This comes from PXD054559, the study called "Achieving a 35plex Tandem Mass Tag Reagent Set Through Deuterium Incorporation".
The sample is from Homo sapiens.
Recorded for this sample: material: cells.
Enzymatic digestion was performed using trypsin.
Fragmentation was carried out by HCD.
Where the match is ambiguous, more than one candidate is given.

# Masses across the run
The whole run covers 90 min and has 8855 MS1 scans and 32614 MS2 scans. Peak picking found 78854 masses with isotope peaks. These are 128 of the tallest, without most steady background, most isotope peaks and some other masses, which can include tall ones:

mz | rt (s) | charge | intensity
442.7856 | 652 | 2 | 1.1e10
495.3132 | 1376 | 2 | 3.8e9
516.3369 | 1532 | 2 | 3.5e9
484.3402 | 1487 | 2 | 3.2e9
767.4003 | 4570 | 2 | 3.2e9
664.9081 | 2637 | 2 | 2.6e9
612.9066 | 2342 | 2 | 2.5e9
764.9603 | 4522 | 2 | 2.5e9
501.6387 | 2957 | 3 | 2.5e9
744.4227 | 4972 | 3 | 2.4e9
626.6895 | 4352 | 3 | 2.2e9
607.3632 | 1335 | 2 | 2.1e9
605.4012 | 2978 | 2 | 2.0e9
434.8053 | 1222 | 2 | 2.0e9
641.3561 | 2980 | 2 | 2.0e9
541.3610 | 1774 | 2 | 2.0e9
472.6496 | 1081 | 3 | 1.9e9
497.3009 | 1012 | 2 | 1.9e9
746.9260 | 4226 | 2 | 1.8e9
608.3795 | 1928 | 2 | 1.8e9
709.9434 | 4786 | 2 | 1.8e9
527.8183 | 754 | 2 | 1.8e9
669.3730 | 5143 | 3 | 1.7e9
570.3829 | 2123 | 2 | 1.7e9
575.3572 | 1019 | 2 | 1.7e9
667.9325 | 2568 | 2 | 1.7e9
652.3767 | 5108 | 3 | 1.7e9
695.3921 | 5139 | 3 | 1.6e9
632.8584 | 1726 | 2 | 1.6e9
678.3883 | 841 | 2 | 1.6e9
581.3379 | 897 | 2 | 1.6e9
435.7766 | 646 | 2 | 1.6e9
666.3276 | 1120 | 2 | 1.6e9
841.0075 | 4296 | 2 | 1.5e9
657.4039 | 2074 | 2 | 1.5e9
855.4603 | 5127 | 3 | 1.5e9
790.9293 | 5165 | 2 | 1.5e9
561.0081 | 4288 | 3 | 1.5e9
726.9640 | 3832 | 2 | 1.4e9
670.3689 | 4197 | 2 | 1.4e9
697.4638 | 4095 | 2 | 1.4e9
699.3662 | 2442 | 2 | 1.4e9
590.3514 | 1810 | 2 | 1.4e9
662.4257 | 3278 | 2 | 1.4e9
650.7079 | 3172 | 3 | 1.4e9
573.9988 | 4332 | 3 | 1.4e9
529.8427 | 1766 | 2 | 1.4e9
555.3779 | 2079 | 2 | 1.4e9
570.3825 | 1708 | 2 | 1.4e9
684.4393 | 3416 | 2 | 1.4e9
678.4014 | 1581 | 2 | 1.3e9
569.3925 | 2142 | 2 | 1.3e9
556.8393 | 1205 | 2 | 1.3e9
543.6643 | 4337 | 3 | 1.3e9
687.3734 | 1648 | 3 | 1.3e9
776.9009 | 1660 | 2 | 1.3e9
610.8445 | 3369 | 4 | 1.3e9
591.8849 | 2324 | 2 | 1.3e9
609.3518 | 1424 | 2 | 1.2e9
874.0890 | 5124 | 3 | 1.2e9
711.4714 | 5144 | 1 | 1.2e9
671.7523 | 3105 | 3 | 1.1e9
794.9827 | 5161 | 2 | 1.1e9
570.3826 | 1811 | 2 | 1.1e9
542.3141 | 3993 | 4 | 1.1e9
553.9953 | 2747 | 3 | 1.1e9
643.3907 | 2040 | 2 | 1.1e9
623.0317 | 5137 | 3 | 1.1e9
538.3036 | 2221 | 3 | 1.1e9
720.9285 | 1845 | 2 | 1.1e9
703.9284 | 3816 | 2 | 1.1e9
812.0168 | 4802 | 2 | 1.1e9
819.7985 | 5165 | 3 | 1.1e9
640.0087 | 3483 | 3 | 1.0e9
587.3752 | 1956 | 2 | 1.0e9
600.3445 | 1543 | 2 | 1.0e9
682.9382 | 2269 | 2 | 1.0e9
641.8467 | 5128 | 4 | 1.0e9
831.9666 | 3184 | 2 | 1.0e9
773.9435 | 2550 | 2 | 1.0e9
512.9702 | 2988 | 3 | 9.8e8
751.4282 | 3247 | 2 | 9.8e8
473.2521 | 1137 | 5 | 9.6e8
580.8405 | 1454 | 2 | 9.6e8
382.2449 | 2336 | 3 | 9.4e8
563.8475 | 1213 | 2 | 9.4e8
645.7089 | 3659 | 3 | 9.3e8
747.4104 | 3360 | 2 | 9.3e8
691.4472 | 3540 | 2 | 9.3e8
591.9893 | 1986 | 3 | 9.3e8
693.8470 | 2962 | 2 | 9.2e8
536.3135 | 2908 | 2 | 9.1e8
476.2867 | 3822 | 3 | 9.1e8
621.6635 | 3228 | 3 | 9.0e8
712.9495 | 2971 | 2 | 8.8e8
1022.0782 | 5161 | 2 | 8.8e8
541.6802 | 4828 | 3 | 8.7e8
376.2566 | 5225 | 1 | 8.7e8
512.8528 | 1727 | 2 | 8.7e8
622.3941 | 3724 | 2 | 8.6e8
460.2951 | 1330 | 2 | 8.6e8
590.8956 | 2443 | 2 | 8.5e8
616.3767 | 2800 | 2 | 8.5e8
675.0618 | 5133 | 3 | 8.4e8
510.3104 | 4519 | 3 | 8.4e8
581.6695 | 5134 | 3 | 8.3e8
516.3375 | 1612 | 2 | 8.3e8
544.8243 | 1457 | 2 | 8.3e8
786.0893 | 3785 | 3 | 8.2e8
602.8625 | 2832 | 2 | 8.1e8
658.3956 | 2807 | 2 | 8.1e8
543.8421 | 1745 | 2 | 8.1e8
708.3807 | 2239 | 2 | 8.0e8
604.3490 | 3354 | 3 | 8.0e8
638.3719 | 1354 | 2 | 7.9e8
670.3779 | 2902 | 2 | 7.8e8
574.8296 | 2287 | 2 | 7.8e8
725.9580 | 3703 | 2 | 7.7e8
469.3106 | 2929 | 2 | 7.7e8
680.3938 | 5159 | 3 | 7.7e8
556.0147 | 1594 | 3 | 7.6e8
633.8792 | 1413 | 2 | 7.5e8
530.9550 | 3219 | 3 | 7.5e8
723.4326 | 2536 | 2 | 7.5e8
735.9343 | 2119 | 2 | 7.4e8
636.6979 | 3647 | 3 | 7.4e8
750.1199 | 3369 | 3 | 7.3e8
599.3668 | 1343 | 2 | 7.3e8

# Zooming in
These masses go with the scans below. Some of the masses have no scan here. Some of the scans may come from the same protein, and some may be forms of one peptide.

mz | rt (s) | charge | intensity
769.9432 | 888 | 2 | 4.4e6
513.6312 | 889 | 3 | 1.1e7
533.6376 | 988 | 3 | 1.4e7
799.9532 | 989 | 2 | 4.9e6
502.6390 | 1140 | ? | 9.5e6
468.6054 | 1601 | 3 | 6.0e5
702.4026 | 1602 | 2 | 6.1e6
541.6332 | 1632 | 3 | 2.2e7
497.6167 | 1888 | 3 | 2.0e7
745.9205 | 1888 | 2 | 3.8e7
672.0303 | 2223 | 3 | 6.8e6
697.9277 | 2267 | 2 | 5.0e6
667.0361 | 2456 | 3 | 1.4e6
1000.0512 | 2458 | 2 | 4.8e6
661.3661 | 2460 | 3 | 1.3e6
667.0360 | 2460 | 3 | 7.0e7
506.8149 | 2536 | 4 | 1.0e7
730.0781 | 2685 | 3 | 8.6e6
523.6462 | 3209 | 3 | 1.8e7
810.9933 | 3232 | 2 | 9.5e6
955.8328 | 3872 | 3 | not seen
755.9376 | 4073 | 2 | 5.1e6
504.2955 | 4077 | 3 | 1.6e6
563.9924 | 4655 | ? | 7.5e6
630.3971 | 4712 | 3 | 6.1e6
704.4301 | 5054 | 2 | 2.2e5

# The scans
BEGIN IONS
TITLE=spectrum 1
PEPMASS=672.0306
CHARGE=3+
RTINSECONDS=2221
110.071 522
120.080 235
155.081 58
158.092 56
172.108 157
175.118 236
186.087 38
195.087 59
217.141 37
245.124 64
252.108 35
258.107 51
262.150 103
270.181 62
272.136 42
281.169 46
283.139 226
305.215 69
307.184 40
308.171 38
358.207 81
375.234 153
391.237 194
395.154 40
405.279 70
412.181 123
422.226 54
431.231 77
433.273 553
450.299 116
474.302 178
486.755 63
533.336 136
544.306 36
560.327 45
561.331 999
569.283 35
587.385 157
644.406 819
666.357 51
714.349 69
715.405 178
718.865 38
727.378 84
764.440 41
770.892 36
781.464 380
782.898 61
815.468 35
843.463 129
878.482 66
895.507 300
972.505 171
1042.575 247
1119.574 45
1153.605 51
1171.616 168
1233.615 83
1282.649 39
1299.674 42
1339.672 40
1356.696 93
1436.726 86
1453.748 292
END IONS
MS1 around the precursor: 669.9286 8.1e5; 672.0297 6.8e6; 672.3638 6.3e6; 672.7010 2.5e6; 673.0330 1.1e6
Assigned peaks: 110.071 = imm(H), 120.080 = imm(F), 155.081 = internal PG, 158.092 = y1-NH3, 175.118 = y1, 186.087 = internal GQ, 195.087 = internal HG, 245.124 = y2-NH3, 252.108 = internal NH, 258.107 = internal QE, 262.150 = y2, 270.181 = internal GLV, 283.139 = internal QPG, 305.215 = intact tag, 308.171 = internal HGL, 358.207 = y3-NH3, 375.234 = y3, 391.237 = y7^2+, 405.279 = a1, 412.181 = internal PGQE, 433.273 = b1, 474.302 = y4, 533.336 = a2, 544.306 = b2-NH3, 561.331 = b2, 587.385 = y5, 644.406 = y6, 666.357 = precursor-NH3^3+, 714.349 = b10^2+, 715.405 = b4, 718.865 = y13-NH3^2+, 727.378 = y13^2+, 764.440 = y7-NH3, 770.892 = b11^2+, 781.464 = y7, 782.898 = y14-NH3^2+, 815.468 = a5, 843.463 = b5, 878.482 = y8-NH3, 895.507 = y8, 972.505 = b6, 1042.575 = y9, 1119.574 = b7, 1153.605 = y10-H2O, 1171.616 = y10, 1233.615 = b8, 1282.649 = y11-NH3, 1299.674 = y11, 1339.672 = y12-NH3, 1356.696 = y12, 1436.726 = y13-NH3, 1453.748 = y13
Peptide call: [+304.2071]-QQPGQEFNHGLVLSR [almost certain, 99%]

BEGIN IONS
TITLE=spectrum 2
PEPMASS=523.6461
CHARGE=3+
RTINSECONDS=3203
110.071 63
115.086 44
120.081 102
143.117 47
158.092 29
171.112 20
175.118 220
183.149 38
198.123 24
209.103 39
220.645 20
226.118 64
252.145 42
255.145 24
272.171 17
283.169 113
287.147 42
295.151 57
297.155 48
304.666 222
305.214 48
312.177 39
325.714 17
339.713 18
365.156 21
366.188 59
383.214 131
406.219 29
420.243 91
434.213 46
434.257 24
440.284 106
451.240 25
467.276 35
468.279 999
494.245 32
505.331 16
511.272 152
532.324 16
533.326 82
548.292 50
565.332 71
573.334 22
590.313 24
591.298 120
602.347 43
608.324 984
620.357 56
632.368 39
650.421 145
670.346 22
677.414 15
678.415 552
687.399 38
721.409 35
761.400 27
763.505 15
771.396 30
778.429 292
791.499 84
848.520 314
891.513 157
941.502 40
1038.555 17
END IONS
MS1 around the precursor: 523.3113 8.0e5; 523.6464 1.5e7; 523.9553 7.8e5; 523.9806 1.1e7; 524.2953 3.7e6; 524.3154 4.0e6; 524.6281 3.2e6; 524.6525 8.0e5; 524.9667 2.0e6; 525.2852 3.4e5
Assigned peaks: 110.071 = imm(H), 143.117 = internal LG-CO, 158.092 = y1-NH3, 171.112 = internal LG, 175.118 = y1, 198.123 = internal PQ-CO, 209.103 = internal AH, 226.118 = internal PQ, 295.151 = y2-NH3, 297.155 = internal PQA, 304.666 = y5^2+, 305.214 = intact tag, 312.177 = y2, 366.188 = y3-NH3, 383.214 = y3, 434.213 = internal PQAH, 440.284 = a1, 468.279 = b1, 494.245 = y4-NH3, 511.272 = y4, 565.332 = b2, 591.298 = y5-NH3, 608.324 = y5, 650.421 = a3, 678.415 = b3, 721.409 = y6, 761.400 = y7-NH3, 763.505 = a4, 778.429 = y7, 791.499 = b4, 848.520 = b5, 891.513 = y8
Peptide call: [+304.2071]-YPILGIPQAHR [almost certain, 99%]

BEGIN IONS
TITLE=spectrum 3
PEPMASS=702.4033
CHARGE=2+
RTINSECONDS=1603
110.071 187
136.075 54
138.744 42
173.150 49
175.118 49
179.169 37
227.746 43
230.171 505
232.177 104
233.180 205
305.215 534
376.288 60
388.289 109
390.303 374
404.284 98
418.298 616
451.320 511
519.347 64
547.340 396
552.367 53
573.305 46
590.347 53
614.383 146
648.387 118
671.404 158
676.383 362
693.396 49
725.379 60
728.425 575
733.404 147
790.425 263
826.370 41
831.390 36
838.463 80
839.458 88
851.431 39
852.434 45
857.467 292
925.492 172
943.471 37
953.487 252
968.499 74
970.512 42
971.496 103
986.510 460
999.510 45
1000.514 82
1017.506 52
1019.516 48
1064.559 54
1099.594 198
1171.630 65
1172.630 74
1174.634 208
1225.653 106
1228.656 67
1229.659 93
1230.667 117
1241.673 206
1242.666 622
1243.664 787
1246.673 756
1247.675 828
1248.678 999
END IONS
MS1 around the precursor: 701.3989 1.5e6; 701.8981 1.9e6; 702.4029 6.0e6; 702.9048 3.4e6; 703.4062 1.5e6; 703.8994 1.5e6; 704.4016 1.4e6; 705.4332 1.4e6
Assigned peaks: 136.075 = imm(Y), 305.215 = intact tag, 390.303 = a1, 418.298 = b1, 451.320 = y1, 519.347 = a2, 547.340 = b2, 614.383 = y2, 648.387 = a3, 671.404 = y3, 676.383 = b3, 693.396 = precursor-H2O^2+, 728.425 = y4, 733.404 = b4, 790.425 = b5, 839.458 = y5-H2O, 857.467 = y5, 925.492 = a6, 953.487 = b6, 968.499 = y6-H2O, 986.510 = y6
Peptide call: [+304.2071]-IEEGGYK[+304.2071] [almost certain, 99%]

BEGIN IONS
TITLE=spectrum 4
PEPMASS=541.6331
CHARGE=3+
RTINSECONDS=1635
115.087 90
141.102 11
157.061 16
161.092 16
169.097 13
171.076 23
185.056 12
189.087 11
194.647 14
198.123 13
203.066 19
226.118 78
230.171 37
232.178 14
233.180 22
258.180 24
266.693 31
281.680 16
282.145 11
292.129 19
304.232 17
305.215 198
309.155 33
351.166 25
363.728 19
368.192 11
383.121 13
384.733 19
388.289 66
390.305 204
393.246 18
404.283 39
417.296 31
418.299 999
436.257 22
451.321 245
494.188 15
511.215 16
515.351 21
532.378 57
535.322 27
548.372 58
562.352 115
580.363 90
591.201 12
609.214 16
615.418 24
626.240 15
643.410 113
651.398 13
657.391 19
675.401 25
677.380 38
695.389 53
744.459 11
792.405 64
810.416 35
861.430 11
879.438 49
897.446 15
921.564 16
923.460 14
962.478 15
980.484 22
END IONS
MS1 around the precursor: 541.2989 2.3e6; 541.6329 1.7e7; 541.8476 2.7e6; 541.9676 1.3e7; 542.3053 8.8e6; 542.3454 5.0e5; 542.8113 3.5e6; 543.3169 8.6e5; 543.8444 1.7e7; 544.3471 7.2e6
Assigned peaks: 157.061 = internal S[-18.0106]D-CO, 171.076 = internal TS[-18.0106], 185.056 = internal S[-18.0106]D, 198.123 = internal PQ-CO, 226.118 = internal PQ, 281.680 = y2-H2O^2+, 305.215 = intact tag, 390.305 = a1, 418.299 = b1, 451.321 = y1, 511.215 = internal PQTS[-18.0106]D, 515.351 = b2, 562.352 = y2-H2O, 580.363 = y2, 615.418 = a3, 626.240 = internal PQTS[-18.0106]DD, 643.410 = b3, 677.380 = y3-H2O, 695.389 = y3, 744.459 = b4, 792.405 = y4-H2O, 810.416 = y4, 861.430 = y5-H2O, 879.438 = y5, 962.478 = y6-H2O, 980.484 = y6
Peptide call: [+304.2071]-LPQTS[-18.0106]DDEK[+304.2071] [about even, 45%]; or [+304.2071]-LPQTSD[-18.0106]DEK[+304.2071] [less likely, 20%]; or [+304.2071]-LPQT[-18.0106]SDDEK[+304.2071] [less likely, 20%]
Same sequence; the site is what is uncertain.

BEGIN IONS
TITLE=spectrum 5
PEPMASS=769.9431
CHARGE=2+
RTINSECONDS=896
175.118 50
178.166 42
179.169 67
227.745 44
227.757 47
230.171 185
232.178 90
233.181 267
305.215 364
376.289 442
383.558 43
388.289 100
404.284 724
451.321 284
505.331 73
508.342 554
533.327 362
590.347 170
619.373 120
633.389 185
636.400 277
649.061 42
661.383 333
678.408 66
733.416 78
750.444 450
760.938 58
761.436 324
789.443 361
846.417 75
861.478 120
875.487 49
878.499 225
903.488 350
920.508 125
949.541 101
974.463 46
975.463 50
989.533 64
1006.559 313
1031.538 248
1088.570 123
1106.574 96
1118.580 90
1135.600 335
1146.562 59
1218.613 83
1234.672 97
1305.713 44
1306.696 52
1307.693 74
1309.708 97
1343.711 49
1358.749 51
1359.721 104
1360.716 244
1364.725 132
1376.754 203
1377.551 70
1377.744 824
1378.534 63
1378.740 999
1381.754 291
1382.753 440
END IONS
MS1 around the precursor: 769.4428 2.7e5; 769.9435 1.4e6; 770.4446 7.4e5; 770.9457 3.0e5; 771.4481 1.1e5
Assigned peaks: 305.215 = intact tag, 376.289 = a1, 404.284 = b1, 451.321 = y1, 505.331 = a2, 508.342 = y2, 533.327 = b2, 590.347 = b3, 619.373 = y3-NH3, 633.389 = a4, 636.400 = y3, 661.383 = b4, 733.416 = y4-NH3, 750.444 = y4, 760.938 = precursor-H2O^2+, 761.436 = precursor-NH3^2+, 789.443 = b5, 861.478 = y5-NH3, 875.487 = a6, 878.499 = y5, 903.488 = b6, 949.541 = y6, 989.533 = y7-NH3, 1006.559 = y7, 1031.538 = b7, 1088.570 = b8, 1118.580 = y8-NH3, 1135.600 = y8
Peptide call: [+304.2071]-VEGAQNQGK[+304.2071] [almost certain, 99%]

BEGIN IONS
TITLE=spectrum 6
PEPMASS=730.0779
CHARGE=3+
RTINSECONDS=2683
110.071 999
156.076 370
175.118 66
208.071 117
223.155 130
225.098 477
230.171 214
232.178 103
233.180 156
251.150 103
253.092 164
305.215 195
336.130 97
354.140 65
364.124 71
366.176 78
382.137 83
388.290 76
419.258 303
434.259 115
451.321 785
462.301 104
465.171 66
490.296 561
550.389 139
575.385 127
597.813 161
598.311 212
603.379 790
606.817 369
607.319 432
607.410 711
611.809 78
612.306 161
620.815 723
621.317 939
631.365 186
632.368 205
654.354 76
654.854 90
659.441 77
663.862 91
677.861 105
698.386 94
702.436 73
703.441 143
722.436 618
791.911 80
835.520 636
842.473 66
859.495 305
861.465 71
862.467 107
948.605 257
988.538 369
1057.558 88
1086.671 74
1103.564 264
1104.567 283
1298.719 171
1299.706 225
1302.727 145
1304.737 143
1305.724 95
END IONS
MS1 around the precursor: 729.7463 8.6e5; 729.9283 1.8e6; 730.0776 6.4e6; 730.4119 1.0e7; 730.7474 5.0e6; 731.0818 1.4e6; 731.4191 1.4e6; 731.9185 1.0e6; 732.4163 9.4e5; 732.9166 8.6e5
Assigned peaks: 110.071 = imm(H), 223.155 = internal HI-CO, 225.098 = internal N[+0.9840]H-CO, 251.150 = internal HI, 253.092 = internal N[+0.9840]H, 305.215 = intact tag, 364.124 = internal EN[+0.9840]H-H2O, 366.176 = internal N[+0.9840]HI, 382.137 = internal EN[+0.9840]H, 419.258 = b1, 451.321 = y1, 462.301 = a2, 490.296 = b2, 550.389 = y2, 575.385 = a3, 603.379 = b3, 607.410 = y3, 611.809 = b8-H2O^2+, 612.306 = b8-NH3^2+, 620.815 = b8^2+, 621.317 = b8^2+ iso1, 722.436 = y4, 835.520 = y5, 842.473 = b5-NH3, 859.495 = b5, 948.605 = y6, 988.538 = b6, 1103.564 = b7, 1104.567 = b7 iso1
Peptide call: [+304.2071]-NALQQEN[+0.9840]HIIDGVK[+304.2071] [almost certain, 98%]

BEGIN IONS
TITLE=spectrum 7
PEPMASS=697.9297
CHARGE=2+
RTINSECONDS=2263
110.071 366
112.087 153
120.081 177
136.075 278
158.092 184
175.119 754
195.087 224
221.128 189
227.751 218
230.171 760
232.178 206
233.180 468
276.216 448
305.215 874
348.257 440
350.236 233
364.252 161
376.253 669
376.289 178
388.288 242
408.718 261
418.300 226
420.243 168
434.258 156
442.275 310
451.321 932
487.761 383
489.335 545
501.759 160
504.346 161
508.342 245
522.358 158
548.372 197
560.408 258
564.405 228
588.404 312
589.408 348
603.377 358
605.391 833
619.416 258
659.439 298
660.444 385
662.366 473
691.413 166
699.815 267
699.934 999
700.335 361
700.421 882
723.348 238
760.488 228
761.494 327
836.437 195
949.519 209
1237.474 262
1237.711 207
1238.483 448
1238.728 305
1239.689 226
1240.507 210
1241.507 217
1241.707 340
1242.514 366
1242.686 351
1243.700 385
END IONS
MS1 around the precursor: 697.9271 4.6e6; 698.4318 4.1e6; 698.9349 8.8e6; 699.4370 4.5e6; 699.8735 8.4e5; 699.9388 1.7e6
Assigned peaks: none
Peptide call: no confident match

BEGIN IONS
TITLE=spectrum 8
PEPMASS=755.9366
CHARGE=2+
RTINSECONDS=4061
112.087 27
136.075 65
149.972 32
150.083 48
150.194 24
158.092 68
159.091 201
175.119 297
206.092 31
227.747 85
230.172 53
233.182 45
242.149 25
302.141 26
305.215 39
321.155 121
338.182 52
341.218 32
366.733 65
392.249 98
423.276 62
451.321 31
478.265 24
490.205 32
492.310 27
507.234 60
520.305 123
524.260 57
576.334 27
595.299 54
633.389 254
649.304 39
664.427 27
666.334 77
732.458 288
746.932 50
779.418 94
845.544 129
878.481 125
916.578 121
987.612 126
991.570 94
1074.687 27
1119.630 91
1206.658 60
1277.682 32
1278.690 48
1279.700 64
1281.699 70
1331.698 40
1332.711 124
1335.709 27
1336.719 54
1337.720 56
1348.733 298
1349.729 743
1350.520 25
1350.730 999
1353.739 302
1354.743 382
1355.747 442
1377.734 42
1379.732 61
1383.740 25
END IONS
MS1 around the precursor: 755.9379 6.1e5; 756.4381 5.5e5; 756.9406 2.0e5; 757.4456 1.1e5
Assigned peaks: 112.087 = imm(R-NH3), 136.075 = imm(Y), 158.092 = y1-NH3, 159.091 = imm(W), 175.119 = y1, 305.215 = intact tag, 321.155 = y2-NH3, 338.182 = y2, 341.218 = internal QIV, 392.249 = b1, 492.310 = a2, 507.234 = y3-NH3, 520.305 = b2, 524.260 = y3, 595.299 = y4, 633.389 = b3, 649.304 = y5-NH3, 666.334 = y5, 732.458 = b4, 746.932 = precursor-H2O^2+, 779.418 = y6, 845.544 = b5, 878.481 = y7, 916.578 = b6, 987.612 = b7, 991.570 = y8, 1119.630 = y9
Peptide call: [+304.2071]-SQIVIAAWYR [almost certain, 99%]

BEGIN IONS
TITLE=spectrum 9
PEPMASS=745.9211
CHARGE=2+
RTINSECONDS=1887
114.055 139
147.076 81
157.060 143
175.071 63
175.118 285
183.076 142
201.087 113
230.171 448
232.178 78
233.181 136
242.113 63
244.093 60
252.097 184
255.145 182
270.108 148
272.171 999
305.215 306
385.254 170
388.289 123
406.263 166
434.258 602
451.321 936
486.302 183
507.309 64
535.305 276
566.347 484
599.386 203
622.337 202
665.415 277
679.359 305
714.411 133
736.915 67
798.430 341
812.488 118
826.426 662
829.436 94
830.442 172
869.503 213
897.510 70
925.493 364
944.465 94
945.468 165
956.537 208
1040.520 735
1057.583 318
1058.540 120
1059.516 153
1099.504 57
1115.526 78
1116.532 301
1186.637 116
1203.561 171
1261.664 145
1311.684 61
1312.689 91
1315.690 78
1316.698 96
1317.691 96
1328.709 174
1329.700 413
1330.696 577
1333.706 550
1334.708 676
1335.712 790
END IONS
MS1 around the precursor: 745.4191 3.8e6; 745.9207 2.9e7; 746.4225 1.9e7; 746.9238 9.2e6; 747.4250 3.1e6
Assigned peaks: 305.215 = intact tag, 406.263 = a1, 434.258 = b1, 451.321 = y1, 507.309 = a2, 535.305 = b2, 566.347 = y2, 622.337 = b3, 665.415 = y3, 679.359 = b4, 736.915 = precursor-H2O^2+, 798.430 = a5, 812.488 = y4, 826.426 = b5, 869.503 = y5, 925.493 = b6, 956.537 = y6, 1040.520 = b7, 1057.583 = y7
Peptide call: [+304.2071]-ETSGFVDK[+304.2071] [almost certain, 99%]

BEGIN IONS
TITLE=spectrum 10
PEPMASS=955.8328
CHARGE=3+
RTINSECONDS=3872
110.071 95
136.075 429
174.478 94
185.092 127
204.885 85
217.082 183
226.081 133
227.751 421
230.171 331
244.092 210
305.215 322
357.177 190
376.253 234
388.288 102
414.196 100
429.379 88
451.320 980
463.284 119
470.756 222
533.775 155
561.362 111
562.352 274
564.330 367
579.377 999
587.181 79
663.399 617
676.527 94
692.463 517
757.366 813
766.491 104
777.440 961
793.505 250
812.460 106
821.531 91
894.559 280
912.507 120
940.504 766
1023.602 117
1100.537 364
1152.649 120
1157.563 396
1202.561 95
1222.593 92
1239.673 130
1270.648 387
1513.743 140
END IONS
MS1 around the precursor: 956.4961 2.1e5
Assigned peaks: 136.075 = imm(Y), 217.082 = internal SE, 226.081 = internal NE-H2O, 244.092 = internal NE, 305.215 = intact tag, 357.177 = internal LNE, 376.253 = b1, 414.196 = internal GLNE, 451.320 = y1, 463.284 = b2, 562.352 = y2-NH3, 564.330 = b3, 579.377 = y2, 663.399 = b4, 692.463 = y3, 777.440 = b5, 793.505 = y4, 894.559 = y5, 912.507 = a6, 940.504 = b6, 1023.602 = y6, 1100.537 = b7, 1152.649 = y7, 1157.563 = b8, 1239.673 = y8, 1270.648 = b9, 1513.743 = b11
Peptide call: [+304.2071]-ASTVNYC[+57.0215]GLNEISEETTIQK[+304.2071] [almost certain, 99%]

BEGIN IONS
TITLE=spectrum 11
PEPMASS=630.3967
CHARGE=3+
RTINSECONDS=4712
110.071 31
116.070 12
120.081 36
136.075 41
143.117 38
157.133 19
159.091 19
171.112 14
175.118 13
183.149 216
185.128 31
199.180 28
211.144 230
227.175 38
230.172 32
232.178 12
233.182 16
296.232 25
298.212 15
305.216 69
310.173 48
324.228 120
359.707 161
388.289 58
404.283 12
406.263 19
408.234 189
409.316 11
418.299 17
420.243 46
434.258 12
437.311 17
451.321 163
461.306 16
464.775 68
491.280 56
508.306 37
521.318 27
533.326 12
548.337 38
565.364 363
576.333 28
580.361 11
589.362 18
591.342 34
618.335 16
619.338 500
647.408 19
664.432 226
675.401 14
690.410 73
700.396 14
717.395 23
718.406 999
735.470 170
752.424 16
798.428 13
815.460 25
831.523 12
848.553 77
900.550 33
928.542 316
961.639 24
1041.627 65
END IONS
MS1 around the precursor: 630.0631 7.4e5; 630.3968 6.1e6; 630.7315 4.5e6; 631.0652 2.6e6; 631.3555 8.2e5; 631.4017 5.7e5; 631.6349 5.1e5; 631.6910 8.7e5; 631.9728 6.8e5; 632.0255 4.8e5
Assigned peaks: 143.117 = internal AV-CO, 157.133 = internal LA-CO, 171.112 = internal AV, 183.149 = internal PI-CO, 185.128 = internal LA, 199.180 = internal II-CO, 211.144 = internal PI, 227.175 = internal II, 298.212 = internal ILA, 305.216 = intact tag, 324.228 = internal PII, 420.243 = b1, 437.311 = internal PIIL, 451.321 = y1, 491.280 = b2, 548.337 = y2-NH3, 565.364 = y2, 591.342 = a3, 619.338 = b3, 647.408 = y3-NH3, 664.432 = y3, 690.410 = a4, 700.396 = b4-H2O, 718.406 = b4, 735.470 = y4, 798.428 = b5-NH3, 815.460 = b5, 831.523 = y5-NH3, 848.553 = y5, 900.550 = a6, 928.542 = b6, 961.639 = y6, 1041.627 = b7
Peptide call: [+304.2071]-DAQVPIILAVNK[+304.2071] [almost certain, 99%]

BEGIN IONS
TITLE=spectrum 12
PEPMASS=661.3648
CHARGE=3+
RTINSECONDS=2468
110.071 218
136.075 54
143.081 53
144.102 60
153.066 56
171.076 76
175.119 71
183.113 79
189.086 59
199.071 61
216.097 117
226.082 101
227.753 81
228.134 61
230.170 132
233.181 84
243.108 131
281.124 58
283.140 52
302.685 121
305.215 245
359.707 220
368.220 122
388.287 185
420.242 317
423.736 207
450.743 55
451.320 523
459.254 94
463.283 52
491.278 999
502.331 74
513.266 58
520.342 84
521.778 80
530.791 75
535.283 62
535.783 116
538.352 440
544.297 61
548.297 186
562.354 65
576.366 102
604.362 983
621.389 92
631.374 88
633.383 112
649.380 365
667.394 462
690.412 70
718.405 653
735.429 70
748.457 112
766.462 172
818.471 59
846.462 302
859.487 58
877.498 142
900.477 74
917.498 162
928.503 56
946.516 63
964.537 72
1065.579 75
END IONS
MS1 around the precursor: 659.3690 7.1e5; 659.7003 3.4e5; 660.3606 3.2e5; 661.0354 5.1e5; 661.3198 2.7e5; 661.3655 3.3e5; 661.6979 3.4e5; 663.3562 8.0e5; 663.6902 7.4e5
Assigned peaks: 171.076 = internal SQ[-17.0265]-CO, 189.086 = internal TS, 199.071 = internal SQ[-17.0265], 228.134 = internal LN, 243.108 = internal NQ, 305.215 = intact tag, 420.242 = b1, 451.320 = y1, 463.283 = a2, 491.278 = b2, 520.342 = y2-H2O, 538.352 = y2, 576.366 = a3, 604.362 = b3, 649.380 = y3-H2O, 667.394 = y3, 690.412 = a4, 718.405 = b4, 748.457 = y4-H2O, 766.462 = y4, 818.471 = a5, 846.462 = b5, 859.487 = y5-H2O, 877.498 = y5, 900.477 = b6-NH3, 917.498 = b6, 946.516 = y6-H2O, 1065.579 = y7
Peptide call: [+304.2071]-DALNQATSQ[-17.0265]VESK[+304.2071] [about even, 40%]

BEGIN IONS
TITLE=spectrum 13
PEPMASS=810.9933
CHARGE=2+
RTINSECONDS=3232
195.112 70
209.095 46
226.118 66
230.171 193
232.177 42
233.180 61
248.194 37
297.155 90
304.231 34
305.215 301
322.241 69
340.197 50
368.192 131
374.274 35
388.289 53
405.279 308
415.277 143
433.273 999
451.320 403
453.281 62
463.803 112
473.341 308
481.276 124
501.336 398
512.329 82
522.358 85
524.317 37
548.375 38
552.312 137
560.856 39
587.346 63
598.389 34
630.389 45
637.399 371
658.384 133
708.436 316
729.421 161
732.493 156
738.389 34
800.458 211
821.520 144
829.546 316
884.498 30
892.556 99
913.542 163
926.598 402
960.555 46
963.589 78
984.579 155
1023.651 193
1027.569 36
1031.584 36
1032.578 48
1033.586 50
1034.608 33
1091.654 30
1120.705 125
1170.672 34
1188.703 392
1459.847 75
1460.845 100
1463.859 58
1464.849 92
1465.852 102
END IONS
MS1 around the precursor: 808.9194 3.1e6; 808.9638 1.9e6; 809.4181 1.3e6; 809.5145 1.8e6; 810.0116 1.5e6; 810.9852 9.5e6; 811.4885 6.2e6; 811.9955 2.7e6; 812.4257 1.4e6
Assigned peaks: 226.118 = internal PGA, 297.155 = internal PGAA, 305.215 = intact tag, 368.192 = internal PGAAA, 405.279 = a1, 433.273 = b1, 451.320 = y1, 481.276 = internal PGAAAL, 587.346 = b3, 630.389 = a4, 637.399 = y2, 658.384 = b4, 708.436 = y3, 729.421 = b5, 800.458 = b6, 821.520 = y4, 892.556 = y5, 913.542 = b7, 963.589 = y6, 984.579 = b8, 1091.654 = y8, 1188.703 = y9
Peptide call: [+304.2071]-QPGAAALAWK[+304.2071] [almost certain, 99%]

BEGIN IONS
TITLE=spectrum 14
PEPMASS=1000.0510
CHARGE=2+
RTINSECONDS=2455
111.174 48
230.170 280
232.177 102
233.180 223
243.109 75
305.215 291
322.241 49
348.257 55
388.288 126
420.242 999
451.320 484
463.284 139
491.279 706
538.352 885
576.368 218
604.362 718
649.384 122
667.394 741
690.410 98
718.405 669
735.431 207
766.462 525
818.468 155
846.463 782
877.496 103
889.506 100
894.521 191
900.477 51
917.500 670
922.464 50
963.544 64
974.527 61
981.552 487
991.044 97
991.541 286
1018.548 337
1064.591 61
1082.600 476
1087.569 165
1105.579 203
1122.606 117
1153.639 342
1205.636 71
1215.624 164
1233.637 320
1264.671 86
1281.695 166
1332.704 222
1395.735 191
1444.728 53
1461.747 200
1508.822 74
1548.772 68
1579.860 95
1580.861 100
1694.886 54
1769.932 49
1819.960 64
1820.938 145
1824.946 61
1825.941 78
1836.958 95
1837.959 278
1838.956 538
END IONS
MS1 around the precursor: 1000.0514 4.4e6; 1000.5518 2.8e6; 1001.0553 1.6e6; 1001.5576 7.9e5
Assigned peaks: 243.109 = internal NQ, 305.215 = intact tag, 420.242 = b1, 451.320 = y1, 463.284 = a2, 491.279 = b2, 538.352 = y2, 576.368 = a3, 604.362 = b3, 649.384 = y3-H2O, 667.394 = y3, 690.410 = a4, 718.405 = b4, 766.462 = y4, 818.468 = a5, 846.463 = b5, 877.496 = y5-NH3, 889.506 = a6, 894.521 = y5, 900.477 = b6-NH3, 917.500 = b6, 963.544 = y6-H2O, 981.552 = y6, 991.044 = precursor-H2O^2+, 991.541 = precursor-NH3^2+, 1018.548 = b7, 1064.591 = y7-H2O, 1082.600 = y7, 1087.569 = b8-H2O, 1105.579 = b8, 1153.639 = y8, 1205.636 = a9, 1215.624 = b9-H2O, 1233.637 = b9, 1264.671 = y9-NH3, 1281.695 = y9, 1332.704 = b10, 1395.735 = y10, 1444.728 = b11-NH3, 1461.747 = b11, 1508.822 = y11, 1548.772 = b12, 1579.860 = y12, 1580.861 = y12 iso1
Peptide call: [+304.2071]-DALNQATSQVESK[+304.2071] [almost certain, 99%]

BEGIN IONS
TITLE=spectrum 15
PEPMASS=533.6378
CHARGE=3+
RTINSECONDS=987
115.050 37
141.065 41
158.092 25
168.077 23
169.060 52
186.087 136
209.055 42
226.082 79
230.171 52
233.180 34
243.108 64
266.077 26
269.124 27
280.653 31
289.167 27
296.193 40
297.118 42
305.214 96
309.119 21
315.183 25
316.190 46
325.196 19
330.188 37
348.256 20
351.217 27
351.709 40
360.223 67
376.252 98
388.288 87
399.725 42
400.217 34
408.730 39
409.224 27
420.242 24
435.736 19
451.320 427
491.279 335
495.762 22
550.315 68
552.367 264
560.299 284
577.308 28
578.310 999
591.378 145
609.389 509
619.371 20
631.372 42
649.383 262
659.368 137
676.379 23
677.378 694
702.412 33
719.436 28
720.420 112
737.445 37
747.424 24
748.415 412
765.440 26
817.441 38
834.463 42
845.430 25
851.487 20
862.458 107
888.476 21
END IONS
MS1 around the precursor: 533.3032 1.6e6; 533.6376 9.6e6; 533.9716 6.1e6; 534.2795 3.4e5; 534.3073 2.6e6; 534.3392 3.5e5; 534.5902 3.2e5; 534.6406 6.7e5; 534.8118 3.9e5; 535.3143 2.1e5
Assigned peaks: 158.092 = internal AN-CO, 186.087 = internal AN, 243.108 = internal NQ, 296.193 = y3-H2O^2+, 305.214 = intact tag, 348.256 = a1, 360.223 = y4-H2O^2+, 376.252 = b1, 451.320 = y1, 491.279 = b2, 550.315 = a3, 552.367 = y2, 560.299 = b3-H2O, 578.310 = b3, 591.378 = y3-H2O, 609.389 = y3, 649.383 = a4, 659.368 = b4-H2O, 677.378 = b4, 719.436 = y4-H2O, 720.420 = y4-NH3, 737.445 = y4, 748.415 = b5, 834.463 = y5-NH3, 845.430 = b6-NH3, 851.487 = y5, 862.458 = b6
Peptide call: [+304.2071]-ADSVANQGTK[+304.2071] [almost certain, 99%]

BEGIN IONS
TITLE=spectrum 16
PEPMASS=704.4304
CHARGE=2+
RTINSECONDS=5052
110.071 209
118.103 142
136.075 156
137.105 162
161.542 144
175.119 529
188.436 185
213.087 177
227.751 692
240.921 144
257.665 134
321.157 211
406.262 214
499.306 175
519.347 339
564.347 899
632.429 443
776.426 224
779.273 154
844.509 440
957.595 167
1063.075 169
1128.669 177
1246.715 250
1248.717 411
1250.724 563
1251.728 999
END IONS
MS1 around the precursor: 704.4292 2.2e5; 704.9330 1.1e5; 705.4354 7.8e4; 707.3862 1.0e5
Assigned peaks: 136.075 = imm(Y), 175.119 = y1, 213.087 = internal PD, 321.157 = y2-NH3, 406.262 = b1, 519.347 = b2, 564.347 = y4, 632.429 = b3, 776.426 = y6, 844.509 = b5, 957.595 = b6
Peptide call: [+304.2071]-TLLPDILYR [highly likely, 90%]

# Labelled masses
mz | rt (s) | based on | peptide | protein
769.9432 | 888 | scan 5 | [+304.2071]-VEGAQNQGK[+304.2071] | RRBP1
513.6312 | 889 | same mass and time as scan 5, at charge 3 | [+304.2071]-VEGAQNQGK[+304.2071] | RRBP1
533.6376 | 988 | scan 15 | [+304.2071]-ADSVANQGTK[+304.2071] | RRBP1
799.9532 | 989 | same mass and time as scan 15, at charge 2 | [+304.2071]-ADSVANQGTK[+304.2071] | RRBP1
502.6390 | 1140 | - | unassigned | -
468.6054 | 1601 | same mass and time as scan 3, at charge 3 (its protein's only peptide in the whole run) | [+304.2071]-IEEGGYK[+304.2071] | NUDT12 (rests on one peptide)
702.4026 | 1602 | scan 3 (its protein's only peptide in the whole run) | [+304.2071]-IEEGGYK[+304.2071] | NUDT12 (rests on one peptide)
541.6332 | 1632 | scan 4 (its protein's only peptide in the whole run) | [+304.2071]-LPQTS[-18.0106]DDEK[+304.2071] (site uncertain) | SLIRP (rests on one peptide)
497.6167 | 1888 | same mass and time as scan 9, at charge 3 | [+304.2071]-ETSGFVDK[+304.2071] | RBM27
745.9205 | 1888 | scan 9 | [+304.2071]-ETSGFVDK[+304.2071] | RBM27
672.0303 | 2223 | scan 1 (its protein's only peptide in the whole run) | [+304.2071]-QQPGQEFNHGLVLSR | NEURL4 (rests on one peptide)
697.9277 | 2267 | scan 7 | unassigned | -
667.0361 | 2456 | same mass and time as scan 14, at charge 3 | [+304.2071]-DALNQATSQVESK[+304.2071] | RRBP1
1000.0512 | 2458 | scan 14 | [+304.2071]-DALNQATSQVESK[+304.2071] | RRBP1
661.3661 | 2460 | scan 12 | [+304.2071]-DALNQATSQ[-17.0265]VESK[+304.2071] (only a guess) | RRBP1, if the peptide is right
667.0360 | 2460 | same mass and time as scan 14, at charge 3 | [+304.2071]-DALNQATSQVESK[+304.2071] | RRBP1
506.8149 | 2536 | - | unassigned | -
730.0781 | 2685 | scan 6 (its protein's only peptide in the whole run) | [+304.2071]-NALQQEN[+0.9840]HIIDGVK[+304.2071] | SLIRP (rests on one peptide)
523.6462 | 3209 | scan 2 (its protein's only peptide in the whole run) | [+304.2071]-YPILGIPQAHR | MISP (rests on one peptide)
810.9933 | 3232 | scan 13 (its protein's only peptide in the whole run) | [+304.2071]-QPGAAALAWK[+304.2071] | TMEM38B (rests on one peptide)
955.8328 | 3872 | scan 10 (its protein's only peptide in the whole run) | [+304.2071]-ASTVNYC[+57.0215]GLNEISEETTIQK[+304.2071] | CEP44 (rests on one peptide)
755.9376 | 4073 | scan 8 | [+304.2071]-SQIVIAAWYR | MYO1B
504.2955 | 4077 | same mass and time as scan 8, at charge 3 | [+304.2071]-SQIVIAAWYR | MYO1B
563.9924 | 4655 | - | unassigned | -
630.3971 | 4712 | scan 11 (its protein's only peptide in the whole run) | [+304.2071]-DAQVPIILAVNK[+304.2071] | MTIF2 (rests on one peptide)
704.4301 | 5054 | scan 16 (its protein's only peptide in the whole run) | [+304.2071]-TLLPDILYR | LRRC75B (rests on one peptide)

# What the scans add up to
- Scans 4 and 6: 2 peptides of SRA stem-loop-interacting RNA-binding protein, mitochondrial (SLIRP, Q9GZT3). These scans cover residues 75-88 and 98-106 of its 109 residues.
- Scans 5, 14 and 15: 3 peptides of Ribosome-binding protein 1 (RRBP1, Q9P2E9). These scans cover residues 302-310, 550-559 and 807-819 of its 1410 residues. Scan 12 may belong here too.